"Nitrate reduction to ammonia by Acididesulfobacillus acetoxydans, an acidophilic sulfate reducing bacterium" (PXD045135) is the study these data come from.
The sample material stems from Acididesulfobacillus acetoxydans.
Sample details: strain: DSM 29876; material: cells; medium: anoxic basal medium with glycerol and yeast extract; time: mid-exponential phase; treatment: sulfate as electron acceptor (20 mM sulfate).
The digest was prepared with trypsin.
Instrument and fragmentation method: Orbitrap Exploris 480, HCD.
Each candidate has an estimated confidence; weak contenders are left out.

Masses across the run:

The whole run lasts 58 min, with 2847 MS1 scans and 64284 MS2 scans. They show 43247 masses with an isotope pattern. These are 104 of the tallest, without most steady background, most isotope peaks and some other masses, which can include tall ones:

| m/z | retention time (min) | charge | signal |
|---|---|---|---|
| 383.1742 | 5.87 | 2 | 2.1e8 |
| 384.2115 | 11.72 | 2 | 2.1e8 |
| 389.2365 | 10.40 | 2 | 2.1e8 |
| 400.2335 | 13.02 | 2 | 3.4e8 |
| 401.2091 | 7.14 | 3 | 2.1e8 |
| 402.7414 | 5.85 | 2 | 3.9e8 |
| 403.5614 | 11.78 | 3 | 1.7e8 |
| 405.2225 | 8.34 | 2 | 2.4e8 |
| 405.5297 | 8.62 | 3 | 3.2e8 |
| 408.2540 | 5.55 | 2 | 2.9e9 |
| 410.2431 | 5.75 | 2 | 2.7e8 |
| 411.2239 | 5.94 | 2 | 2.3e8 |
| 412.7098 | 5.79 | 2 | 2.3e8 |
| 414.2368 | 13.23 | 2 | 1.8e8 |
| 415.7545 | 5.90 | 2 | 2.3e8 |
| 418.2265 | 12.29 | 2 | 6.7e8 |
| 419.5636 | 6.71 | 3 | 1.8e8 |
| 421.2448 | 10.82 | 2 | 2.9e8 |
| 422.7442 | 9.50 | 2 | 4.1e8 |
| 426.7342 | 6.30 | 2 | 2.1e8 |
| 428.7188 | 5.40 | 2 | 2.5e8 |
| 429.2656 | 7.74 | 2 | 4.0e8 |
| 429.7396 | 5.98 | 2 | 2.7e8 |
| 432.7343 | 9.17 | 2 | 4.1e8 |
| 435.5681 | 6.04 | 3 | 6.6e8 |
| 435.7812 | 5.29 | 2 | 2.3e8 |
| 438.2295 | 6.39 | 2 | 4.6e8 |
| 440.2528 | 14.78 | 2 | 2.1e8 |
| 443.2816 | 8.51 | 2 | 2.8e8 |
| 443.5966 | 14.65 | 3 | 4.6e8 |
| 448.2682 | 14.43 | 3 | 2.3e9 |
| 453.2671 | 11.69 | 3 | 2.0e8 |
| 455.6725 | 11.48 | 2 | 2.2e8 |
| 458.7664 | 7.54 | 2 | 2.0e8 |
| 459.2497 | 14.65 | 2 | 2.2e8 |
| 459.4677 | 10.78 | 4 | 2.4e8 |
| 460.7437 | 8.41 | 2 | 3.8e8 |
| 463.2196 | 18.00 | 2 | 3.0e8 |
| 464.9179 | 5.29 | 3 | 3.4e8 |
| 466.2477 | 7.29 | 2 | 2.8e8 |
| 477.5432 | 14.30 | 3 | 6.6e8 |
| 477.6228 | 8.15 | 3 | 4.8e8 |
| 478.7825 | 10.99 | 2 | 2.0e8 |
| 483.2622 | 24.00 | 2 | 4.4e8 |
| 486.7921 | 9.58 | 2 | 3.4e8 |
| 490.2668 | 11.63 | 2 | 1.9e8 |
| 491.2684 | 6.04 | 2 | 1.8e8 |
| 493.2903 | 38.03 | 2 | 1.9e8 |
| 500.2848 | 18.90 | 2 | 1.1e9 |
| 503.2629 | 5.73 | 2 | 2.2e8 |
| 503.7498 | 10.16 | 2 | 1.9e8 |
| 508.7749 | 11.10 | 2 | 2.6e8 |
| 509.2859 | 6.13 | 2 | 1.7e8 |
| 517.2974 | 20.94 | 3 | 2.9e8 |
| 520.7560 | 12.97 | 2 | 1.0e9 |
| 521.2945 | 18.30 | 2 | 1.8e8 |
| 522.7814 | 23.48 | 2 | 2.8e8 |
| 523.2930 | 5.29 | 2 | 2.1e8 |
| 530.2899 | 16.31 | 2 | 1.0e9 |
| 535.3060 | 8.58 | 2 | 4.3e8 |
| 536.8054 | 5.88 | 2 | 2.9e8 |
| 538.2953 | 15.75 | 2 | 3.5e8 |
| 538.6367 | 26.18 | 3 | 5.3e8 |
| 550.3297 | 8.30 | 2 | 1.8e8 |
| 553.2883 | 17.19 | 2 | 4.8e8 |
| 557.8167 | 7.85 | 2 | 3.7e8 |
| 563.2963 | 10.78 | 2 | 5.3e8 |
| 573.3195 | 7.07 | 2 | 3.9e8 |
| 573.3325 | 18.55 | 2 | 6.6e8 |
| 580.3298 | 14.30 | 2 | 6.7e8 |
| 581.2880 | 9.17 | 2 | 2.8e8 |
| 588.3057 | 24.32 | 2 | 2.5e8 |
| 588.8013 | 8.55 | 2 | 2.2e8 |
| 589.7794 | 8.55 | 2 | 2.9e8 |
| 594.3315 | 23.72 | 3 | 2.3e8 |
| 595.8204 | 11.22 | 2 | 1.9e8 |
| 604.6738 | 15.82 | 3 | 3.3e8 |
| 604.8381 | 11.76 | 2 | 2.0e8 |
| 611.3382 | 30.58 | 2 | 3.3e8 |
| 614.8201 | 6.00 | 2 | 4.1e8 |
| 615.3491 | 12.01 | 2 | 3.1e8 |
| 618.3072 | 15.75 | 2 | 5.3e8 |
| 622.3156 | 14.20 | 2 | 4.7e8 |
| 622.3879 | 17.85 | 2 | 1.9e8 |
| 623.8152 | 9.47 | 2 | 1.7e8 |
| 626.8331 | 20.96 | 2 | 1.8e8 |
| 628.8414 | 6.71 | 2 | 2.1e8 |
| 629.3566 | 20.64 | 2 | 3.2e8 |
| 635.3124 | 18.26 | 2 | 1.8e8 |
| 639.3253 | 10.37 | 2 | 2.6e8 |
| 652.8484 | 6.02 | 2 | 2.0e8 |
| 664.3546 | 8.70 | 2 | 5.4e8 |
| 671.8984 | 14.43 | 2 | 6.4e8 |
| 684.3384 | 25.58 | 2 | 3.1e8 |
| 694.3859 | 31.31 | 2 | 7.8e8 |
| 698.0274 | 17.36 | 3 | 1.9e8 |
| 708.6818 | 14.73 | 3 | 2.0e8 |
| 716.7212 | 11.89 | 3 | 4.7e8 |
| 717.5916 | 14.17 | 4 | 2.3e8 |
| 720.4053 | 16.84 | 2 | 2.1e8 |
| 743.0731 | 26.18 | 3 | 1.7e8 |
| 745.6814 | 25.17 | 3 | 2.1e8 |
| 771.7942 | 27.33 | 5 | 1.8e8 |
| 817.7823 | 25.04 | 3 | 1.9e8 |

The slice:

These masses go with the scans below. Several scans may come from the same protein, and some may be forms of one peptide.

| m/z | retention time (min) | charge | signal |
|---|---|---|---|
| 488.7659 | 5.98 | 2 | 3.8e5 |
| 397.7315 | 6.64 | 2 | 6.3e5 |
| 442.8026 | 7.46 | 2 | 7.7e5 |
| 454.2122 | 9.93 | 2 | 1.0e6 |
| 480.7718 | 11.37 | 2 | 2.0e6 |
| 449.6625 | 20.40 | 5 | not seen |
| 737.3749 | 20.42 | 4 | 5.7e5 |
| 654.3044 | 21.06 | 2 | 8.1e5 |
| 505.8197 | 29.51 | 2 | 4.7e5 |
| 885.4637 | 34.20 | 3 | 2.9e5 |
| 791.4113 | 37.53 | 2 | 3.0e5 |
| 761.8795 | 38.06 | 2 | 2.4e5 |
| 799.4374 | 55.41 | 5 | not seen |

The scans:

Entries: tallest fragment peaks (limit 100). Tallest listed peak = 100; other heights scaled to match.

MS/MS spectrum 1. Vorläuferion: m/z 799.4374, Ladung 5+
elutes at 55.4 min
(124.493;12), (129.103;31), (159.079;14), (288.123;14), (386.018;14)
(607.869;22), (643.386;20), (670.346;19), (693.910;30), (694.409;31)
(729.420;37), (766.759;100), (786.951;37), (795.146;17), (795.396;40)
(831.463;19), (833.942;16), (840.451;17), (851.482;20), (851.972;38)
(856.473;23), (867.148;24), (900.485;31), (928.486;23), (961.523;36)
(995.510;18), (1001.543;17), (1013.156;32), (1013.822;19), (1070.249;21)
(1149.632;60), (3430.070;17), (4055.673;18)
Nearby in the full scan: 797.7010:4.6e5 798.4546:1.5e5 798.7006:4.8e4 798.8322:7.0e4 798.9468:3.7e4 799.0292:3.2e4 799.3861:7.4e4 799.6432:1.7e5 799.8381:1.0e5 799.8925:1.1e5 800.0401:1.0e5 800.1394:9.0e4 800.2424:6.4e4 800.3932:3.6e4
Peak identities: none
Candidate peptides: unknown

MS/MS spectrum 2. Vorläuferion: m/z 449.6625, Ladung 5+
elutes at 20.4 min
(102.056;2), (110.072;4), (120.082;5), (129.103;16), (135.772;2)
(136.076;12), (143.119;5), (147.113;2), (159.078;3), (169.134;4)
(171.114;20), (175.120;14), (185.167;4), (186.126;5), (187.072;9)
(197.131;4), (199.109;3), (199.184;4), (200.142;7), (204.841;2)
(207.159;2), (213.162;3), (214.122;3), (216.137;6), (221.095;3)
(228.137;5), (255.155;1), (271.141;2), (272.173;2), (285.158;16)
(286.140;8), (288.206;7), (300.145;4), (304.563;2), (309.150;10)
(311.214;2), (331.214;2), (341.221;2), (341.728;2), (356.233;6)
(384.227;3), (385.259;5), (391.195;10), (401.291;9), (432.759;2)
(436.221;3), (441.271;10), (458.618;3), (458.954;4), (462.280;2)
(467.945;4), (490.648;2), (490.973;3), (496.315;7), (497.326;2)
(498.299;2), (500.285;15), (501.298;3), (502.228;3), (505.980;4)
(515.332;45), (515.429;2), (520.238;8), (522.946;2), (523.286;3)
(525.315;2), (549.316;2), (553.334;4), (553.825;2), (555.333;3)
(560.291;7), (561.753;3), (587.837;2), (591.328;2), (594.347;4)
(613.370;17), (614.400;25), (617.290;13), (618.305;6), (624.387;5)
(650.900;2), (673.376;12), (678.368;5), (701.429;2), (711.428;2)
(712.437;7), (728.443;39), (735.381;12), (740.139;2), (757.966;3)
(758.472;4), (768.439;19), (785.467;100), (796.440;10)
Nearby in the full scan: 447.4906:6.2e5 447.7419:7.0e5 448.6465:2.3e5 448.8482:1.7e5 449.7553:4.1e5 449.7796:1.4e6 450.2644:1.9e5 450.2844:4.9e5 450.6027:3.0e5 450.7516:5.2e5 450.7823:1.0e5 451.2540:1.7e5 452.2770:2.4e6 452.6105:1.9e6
Peak identities: none
Candidate peptides: none found
Some peaks fit a peptide that may have been co-isolated: IGNVNLLR (2+), giving b2+ 171.114, y1+ 175.120, b3+ 285.158, b4+ 384.227, y4+ 515.332, y5+ 614.400, y6+ 728.443, y7+ 785.467

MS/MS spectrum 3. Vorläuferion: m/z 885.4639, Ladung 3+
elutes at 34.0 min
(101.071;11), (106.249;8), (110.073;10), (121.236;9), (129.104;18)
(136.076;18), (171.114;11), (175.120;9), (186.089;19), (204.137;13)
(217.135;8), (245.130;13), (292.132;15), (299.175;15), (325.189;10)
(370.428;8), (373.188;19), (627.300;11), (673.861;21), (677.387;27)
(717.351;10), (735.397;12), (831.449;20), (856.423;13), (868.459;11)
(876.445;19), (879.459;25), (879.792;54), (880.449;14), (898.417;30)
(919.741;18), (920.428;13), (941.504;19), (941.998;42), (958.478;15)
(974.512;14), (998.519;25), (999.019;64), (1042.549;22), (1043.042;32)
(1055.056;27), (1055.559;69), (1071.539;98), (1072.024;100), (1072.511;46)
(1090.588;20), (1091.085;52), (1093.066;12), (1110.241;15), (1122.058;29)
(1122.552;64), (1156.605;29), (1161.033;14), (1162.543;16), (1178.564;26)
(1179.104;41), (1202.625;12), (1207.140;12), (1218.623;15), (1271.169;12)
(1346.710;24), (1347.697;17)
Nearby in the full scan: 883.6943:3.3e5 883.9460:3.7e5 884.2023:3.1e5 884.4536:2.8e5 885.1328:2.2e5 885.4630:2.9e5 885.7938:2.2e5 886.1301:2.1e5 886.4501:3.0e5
Peak identities:
m/z 175.120: y1+ +R
m/z 677.387: y12++
m/z 941.504: y17++
m/z 999.019: y18++ +N[Deamidated]
m/z 1055.559: y19++ +L
m/z 1091.085: y20++ +A
m/z 1156.605: y21++ +M
m/z 1207.140: y22++ +T
m/z 1271.169: y24++ +GA
m/z 171.114: b2+ +LG
m/z 1071.539: b11+
m/z 325.189: b4-H2O+
m/z 879.459: parent-H2O+++
m/z 879.792: parent-NH3+++
m/z 299.175: internal GLQ
m/z 101.071: immonium Q
m/z 941.998: y17++ M+1
Candidate peptides: {"LGATMALN[Deamidated]GLQDDLRPAVLNATENR": "very low", "LGATMALNGLQDDLRPAVLNATEN[Deamidated]R": "very low", "LGATMALNGLQDDLRPAVLN[Deamidated]ATENR": "very low", "LGATMALNGLQ[Deamidated]DDLRPAVLNATENR": "very low"}
The fragments leave the site open.

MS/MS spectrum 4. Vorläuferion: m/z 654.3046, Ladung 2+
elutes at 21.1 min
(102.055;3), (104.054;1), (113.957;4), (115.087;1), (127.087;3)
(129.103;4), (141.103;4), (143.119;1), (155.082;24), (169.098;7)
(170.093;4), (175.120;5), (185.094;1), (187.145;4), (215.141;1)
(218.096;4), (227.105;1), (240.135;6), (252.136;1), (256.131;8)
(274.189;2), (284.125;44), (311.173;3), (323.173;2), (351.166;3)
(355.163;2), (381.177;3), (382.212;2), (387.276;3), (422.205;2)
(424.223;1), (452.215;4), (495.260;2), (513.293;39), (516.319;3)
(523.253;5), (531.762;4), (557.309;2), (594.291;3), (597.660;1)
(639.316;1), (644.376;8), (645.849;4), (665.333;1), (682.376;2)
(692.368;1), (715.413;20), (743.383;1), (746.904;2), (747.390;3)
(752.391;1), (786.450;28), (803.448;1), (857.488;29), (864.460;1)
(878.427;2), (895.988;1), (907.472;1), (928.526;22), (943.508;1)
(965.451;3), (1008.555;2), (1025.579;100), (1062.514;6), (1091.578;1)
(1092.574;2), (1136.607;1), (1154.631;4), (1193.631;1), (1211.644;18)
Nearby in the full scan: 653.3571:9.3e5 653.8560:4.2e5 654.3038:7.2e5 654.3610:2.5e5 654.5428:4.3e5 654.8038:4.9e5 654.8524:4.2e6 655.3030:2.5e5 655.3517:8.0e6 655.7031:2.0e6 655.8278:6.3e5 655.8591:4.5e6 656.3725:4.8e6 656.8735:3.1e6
Peak identities:
m/z 747.390: y7+
m/z 878.427: y8+ +M
m/z 965.451: y9+ +S
m/z 1062.514: y10+ +P
m/z 531.762: y10++
m/z 129.103: y1-H2O+
m/z 523.253: y10-NH3++
m/z 218.096: a2+
m/z 104.054: immonium M
Candidate peptides: {"NMPSMAQAMAQK": "fairly high"}

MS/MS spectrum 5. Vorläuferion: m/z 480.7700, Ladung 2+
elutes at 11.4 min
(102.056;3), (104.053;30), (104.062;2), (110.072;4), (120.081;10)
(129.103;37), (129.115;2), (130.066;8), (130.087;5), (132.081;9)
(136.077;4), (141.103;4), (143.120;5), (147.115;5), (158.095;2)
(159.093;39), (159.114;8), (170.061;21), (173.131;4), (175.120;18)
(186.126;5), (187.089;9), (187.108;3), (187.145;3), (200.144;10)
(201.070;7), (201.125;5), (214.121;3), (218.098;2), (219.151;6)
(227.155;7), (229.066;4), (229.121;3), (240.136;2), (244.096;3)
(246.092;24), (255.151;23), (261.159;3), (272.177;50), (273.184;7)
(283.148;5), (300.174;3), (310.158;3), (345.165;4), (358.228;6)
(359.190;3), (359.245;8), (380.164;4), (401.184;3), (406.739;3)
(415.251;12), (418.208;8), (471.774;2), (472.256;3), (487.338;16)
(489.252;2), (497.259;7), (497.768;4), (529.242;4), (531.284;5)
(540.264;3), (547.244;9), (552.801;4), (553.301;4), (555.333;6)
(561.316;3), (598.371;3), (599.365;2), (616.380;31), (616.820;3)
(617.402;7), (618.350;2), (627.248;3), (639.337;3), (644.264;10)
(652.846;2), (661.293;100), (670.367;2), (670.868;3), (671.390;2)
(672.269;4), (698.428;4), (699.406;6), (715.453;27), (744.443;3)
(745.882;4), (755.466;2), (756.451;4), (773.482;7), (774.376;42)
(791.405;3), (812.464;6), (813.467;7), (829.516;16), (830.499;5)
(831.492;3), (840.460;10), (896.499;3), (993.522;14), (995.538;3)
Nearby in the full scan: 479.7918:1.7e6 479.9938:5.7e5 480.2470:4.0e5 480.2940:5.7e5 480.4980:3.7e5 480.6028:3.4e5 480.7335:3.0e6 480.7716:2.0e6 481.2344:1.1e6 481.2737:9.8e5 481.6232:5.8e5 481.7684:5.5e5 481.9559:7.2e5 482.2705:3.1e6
Peak identities:
m/z 175.120: y1+ +R
m/z 359.245: y3+ +AL
m/z 487.338: y4+ +K
m/z 616.380: y5+ +E
m/z 715.453: y6+ +V
m/z 358.228: y6++
m/z 415.251: y7++ +N
m/z 246.092: b2+ +MN
m/z 345.165: b3+ +V
m/z 158.095: y1-NH3+
m/z 598.371: y5-H2O+
m/z 698.428: y6-NH3+
m/z 812.464: y7-NH3+
m/z 406.739: y7-NH3++
m/z 229.066: b2-NH3+
m/z 218.098: a2+
m/z 472.256: parent-NH3++
m/z 102.056: immonium E
m/z 104.053: immonium M
m/z 129.115: immonium R
Candidate peptides: {"MNVEKALR": "high"}

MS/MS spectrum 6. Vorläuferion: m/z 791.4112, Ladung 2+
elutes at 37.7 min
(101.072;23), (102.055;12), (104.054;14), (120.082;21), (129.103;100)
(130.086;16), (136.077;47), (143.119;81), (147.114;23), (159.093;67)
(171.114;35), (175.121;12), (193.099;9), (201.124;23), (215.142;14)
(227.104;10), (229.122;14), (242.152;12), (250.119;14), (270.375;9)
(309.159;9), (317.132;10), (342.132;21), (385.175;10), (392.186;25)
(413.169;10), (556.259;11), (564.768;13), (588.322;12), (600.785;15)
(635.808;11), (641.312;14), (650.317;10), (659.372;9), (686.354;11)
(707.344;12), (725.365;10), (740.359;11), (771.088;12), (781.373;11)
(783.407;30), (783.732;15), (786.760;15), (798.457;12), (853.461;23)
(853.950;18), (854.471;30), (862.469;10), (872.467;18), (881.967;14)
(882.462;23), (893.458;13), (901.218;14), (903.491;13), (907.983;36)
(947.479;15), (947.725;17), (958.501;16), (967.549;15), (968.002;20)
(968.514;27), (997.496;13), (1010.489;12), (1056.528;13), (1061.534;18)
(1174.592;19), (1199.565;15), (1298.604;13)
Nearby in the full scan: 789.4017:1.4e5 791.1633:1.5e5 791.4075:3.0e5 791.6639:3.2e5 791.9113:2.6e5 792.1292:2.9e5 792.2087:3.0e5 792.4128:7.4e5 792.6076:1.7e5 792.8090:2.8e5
Peak identities: none
Candidate peptides: unidentified

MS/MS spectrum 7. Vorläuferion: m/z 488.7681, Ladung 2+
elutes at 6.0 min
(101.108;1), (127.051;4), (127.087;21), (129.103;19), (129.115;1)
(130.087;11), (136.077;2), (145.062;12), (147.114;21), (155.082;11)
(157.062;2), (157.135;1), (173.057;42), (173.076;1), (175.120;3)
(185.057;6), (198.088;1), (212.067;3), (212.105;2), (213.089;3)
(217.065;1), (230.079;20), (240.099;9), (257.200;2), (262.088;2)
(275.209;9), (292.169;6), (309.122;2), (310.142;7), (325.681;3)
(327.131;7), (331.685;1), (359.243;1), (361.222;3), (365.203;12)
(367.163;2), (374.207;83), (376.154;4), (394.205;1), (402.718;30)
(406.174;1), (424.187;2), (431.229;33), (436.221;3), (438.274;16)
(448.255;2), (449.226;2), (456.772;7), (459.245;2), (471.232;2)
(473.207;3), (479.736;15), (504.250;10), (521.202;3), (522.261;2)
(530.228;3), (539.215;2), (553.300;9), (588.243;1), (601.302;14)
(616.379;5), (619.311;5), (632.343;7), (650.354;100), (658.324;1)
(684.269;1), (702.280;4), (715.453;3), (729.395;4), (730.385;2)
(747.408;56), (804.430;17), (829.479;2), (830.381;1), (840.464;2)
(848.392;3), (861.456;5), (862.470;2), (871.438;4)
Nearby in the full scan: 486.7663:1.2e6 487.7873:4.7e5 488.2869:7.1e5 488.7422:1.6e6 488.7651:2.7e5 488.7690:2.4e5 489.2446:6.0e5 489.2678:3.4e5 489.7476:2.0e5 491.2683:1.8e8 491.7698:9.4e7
Relative to scan 5, the neutral mass is about 16.00 Da heavier. Shared peaks include that scan's y1+, y3+, y5+ and y6+. Shifted by that mass: that scan's b2+ to 262.088.
Peak identities:
m/z 175.120: y1+ +R
m/z 359.243: y3+ +AL
m/z 616.379: y5+ +EK
m/z 715.453: y6+ +V
m/z 262.088: b2+ +M[Oxidation]N
m/z 198.088: b2-CH4SO+
m/z 456.772: parent-CH4SO++
m/z 101.108: immonium K
m/z 129.115: immonium R
Candidate peptides: {"M[Oxidation]NVEKALR": "fairly high"}

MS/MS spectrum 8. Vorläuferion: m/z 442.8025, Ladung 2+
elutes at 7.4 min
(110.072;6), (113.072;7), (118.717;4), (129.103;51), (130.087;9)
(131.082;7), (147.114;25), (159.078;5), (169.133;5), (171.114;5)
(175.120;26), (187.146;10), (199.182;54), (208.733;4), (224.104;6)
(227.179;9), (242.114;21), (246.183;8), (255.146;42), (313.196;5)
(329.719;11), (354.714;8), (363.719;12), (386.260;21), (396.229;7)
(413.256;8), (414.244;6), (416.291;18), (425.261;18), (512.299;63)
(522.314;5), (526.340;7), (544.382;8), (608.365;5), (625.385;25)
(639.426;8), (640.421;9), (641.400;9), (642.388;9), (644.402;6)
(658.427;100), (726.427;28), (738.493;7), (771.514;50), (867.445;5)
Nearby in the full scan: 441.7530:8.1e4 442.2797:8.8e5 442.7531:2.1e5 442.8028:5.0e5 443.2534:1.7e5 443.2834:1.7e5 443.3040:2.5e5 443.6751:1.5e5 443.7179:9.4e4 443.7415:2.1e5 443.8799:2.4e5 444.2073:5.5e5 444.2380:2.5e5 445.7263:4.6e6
Peak identities:
m/z 147.114: y1+ +K
m/z 246.183: y2+ +V
m/z 416.291: y4+ +GL
m/z 544.382: y5+ +K
m/z 658.427: y6+ +N
m/z 329.719: y6++
m/z 771.514: y7+ +I
m/z 386.260: y7++
m/z 227.179: b2+ +II
m/z 526.340: b5+ +NKG
m/z 639.426: b6+ +L
m/z 738.493: b7+ +V
m/z 129.103: y1-H2O+
m/z 130.087: y1-NH3+
m/z 641.400: y6-NH3+
m/z 199.182: a2+
m/z 171.114: internal GL
m/z 413.256: internal INKG
Candidate peptides: {"IINKGLVK": "high"}

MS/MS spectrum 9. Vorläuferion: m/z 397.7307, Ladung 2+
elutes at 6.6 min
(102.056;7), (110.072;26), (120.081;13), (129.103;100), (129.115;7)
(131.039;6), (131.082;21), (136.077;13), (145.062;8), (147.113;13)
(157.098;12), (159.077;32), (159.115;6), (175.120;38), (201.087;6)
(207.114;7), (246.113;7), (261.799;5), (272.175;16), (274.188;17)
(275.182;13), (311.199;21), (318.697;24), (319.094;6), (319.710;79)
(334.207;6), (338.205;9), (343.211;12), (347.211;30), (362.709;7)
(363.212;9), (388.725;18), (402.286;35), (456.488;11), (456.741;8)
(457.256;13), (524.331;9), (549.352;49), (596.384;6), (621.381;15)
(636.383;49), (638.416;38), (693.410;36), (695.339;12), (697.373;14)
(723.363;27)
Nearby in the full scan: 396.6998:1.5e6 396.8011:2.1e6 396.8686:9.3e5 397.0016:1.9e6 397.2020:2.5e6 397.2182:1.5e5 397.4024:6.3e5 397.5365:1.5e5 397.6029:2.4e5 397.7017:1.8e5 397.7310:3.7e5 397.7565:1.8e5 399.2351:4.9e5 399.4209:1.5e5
Peak identities:
m/z 175.120: y1+ +R
m/z 274.188: y2+ +V
m/z 402.286: y3+ +K
m/z 549.352: y4+ +F
m/z 275.182: y4++
m/z 636.383: y5+ +S
m/z 318.697: y5++
m/z 693.410: y6+ +G
m/z 347.211: y6++
m/z 159.077: b2+ +TG
m/z 246.113: b3+ +S
m/z 338.205: y6-H2O++
m/z 131.082: a2+
m/z 388.725: parent-H2O++
m/z 145.062: internal GS
m/z 120.081: immonium F
m/z 129.115: immonium R
Candidate peptides: {"TGSFKVR": "high"}

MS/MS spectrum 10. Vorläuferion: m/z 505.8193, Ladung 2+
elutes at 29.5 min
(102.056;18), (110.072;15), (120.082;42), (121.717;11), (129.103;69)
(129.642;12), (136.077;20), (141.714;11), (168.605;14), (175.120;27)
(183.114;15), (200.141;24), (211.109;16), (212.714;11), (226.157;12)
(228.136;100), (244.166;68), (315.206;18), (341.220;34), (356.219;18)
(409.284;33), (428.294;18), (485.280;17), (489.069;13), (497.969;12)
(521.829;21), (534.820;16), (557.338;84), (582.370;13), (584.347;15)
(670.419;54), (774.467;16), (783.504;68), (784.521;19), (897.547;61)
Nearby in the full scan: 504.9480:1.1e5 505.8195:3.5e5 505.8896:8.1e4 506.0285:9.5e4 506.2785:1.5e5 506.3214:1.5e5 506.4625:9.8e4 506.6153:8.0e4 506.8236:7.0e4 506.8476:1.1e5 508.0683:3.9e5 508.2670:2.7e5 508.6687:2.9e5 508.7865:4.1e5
Peak identities:
m/z 244.166: y2+ +PK
m/z 315.206: y3+ +A
m/z 428.294: y4+ +L
m/z 557.338: y5+ +E
m/z 670.419: y6+ +I
m/z 783.504: y7+ +L
m/z 897.547: y8+ +N
m/z 228.136: b2+ +IN
m/z 341.220: b3+ +L
m/z 129.103: y1-H2O+
m/z 226.157: y2-H2O+
m/z 211.109: b2-NH3+
m/z 200.141: a2+
m/z 356.219: internal LIE
m/z 102.056: immonium E
Candidate peptides: {"INLIELAPK": "high"}

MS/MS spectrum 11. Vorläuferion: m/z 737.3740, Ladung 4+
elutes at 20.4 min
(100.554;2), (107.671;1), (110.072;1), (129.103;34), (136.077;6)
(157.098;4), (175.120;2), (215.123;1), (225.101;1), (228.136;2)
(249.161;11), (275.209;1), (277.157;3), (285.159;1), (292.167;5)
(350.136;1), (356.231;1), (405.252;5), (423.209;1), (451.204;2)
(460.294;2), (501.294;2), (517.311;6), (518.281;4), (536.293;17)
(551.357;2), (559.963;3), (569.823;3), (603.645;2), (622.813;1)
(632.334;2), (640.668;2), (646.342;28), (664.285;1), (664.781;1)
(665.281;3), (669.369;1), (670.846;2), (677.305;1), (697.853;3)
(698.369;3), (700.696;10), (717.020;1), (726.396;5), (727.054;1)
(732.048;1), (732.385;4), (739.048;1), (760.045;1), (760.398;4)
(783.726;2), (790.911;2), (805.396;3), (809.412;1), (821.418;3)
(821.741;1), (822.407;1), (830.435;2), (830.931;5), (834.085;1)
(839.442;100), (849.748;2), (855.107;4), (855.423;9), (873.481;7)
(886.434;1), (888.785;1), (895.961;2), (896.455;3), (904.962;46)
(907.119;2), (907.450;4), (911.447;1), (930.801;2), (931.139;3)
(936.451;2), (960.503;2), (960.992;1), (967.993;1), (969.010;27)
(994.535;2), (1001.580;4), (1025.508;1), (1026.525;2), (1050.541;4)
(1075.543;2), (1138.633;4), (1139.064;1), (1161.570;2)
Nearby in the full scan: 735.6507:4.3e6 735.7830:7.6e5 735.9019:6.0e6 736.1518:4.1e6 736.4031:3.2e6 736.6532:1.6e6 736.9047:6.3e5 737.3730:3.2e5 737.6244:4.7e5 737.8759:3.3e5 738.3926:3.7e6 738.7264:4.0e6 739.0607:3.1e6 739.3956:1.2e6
Peak identities:
m/z 911.447: y18++
m/z 967.993: y19++ +L
m/z 1025.508: y20++ +D
m/z 717.020: y21+++ +V
m/z 1139.064: y22++ +Q
m/z 821.418: y24+++ +NA
m/z 855.107: y25+++ +T
m/z 907.119: y27+++ +GV
m/z 930.801: y28+++ +A
m/z 157.098: b2+ +GV
m/z 228.136: b3+ +A
m/z 285.159: b4+ +G
m/z 129.103: a2+
m/z 907.450: y27+++ M+1
m/z 931.139: y28+++ M+1
Candidate peptides: {"GVAGVTNAQVDLGKNEAVVSGSAGRDEM[Oxidation]AK": "fairly high"}

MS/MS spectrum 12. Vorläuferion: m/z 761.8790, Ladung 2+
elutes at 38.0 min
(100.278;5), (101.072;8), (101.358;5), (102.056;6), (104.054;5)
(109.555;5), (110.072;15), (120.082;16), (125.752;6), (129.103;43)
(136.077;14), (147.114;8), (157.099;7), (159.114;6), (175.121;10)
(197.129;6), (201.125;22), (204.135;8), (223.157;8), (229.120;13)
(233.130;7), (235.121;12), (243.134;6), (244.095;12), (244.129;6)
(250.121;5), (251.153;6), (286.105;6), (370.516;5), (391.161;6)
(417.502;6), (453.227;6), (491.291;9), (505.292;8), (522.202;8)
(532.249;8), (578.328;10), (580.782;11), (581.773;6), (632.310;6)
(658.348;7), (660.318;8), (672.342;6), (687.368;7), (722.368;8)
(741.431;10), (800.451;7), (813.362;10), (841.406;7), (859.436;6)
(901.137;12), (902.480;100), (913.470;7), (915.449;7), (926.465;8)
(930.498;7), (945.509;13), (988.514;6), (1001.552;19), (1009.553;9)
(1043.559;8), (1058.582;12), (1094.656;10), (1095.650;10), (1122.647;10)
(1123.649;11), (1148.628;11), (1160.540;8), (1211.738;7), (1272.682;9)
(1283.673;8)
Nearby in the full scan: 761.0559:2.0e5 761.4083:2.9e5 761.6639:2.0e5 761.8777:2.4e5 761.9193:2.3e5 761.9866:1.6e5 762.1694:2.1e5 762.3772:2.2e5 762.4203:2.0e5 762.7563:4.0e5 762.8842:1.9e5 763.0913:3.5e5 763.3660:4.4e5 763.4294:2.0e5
Peak identities:
m/z 175.121: y1+ +R
m/z 902.480: y8+
m/z 1001.552: y9+ +V
m/z 1148.628: y10+ +F
m/z 244.095: b3+ +AGD
m/z 522.202: b5+ +MF
m/z 101.072: a2+
m/z 102.056: immonium E
m/z 104.054: immonium M
m/z 120.082: immonium F
Candidate peptides: {"AGDMFVPEVLMSAR": "fairly high"}

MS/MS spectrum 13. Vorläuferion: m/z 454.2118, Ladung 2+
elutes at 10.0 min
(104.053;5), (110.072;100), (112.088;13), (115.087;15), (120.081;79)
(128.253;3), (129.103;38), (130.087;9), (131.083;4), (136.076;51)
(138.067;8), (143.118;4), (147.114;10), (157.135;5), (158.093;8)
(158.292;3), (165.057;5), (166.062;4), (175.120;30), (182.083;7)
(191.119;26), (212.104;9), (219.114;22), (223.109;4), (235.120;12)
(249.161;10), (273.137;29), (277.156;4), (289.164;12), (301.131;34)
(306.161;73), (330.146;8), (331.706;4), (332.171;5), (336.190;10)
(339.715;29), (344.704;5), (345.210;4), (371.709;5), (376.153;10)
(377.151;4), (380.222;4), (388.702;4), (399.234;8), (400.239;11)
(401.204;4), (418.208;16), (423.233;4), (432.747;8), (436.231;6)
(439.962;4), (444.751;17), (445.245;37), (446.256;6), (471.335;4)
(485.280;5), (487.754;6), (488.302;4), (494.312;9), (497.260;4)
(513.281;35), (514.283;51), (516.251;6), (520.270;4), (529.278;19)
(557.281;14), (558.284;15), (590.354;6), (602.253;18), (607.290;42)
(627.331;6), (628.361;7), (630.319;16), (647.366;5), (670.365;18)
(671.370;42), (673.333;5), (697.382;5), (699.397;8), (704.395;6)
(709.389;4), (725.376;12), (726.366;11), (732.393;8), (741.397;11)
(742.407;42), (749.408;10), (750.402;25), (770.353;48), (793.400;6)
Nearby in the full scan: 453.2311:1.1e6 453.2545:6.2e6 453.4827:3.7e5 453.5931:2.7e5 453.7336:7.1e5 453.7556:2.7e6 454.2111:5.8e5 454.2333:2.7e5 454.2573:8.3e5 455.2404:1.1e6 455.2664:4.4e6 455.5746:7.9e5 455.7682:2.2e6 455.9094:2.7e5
Peak identities:
m/z 175.120: y1+ +R
m/z 306.161: y2+ +M
m/z 607.290: y5+ +SVD
m/z 770.353: y6+ +Y
m/z 301.131: b2+ +HY
m/z 602.253: b5+ +SVD
m/z 158.093: y1-NH3+
m/z 273.137: a2+
m/z 104.053: immonium M
m/z 110.072: immonium H
m/z 112.088: immonium R-NH3
m/z 136.076: immonium Y
Candidate peptides: {"HYSVDMR": "fairly high"}

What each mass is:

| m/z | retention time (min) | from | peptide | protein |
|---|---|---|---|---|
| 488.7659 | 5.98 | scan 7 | M[Oxidation]NVEKALR | Heavy-metal-associated domain (A0A8S0XAW4) |
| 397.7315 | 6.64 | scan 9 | TGSFKVR | threonine ammonia-lyase (A0A8S0XUL3) |
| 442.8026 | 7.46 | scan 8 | IINKGLVK | threonine ammonia-lyase (A0A8S0XUL3) |
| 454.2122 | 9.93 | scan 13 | HYSVDMR | threonine ammonia-lyase (A0A8S0XUL3) |
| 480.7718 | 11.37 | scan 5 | MNVEKALR | Heavy-metal-associated domain (A0A8S0XAW4) |
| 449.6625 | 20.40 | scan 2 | unassigned | - |
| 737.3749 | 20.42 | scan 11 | GVAGVTNAQVDLGKNEAVVSGSAGRDEM[Oxidation]AK | Heavy-metal-associated domain (A0A8S0XAW4) |
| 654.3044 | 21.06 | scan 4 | NMPSMAQAMAQK | threonine ammonia-lyase (A0A8S0XUL3) |
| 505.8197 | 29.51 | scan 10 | INLIELAPK | TIGR02688 protein (A0A8S0X1F5) |
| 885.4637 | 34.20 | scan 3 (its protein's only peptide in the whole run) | LGATMALN[Deamidated]GLQDDLRPAVLNATENR (only a guess) | Alcohol dehydrogenase GroES-like domain protein (A0A8S0Y2J5), if the peptide is right (rests on one peptide) |
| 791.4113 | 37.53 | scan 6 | unassigned | - |
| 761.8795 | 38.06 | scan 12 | AGDMFVPEVLMSAR | Dimethylamine corrinoid protein 3 (A0A8S0XWG7) |
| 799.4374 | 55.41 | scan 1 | unassigned | - |

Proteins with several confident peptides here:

- Scans 4, 8, 9 and 13: 4 peptides of threonine ammonia-lyase (DEACI_0163, A0A8S0XUL3). These scans cover residues 48-54, 206-217, 315-322 and 396-402 of its 402 residues.
- Scans 5, 7 and 11: 2 peptides of Heavy-metal-associated domain (DEACI_1059, A0A8S0XAW4). These scans cover residues 19-56 of its 67 residues.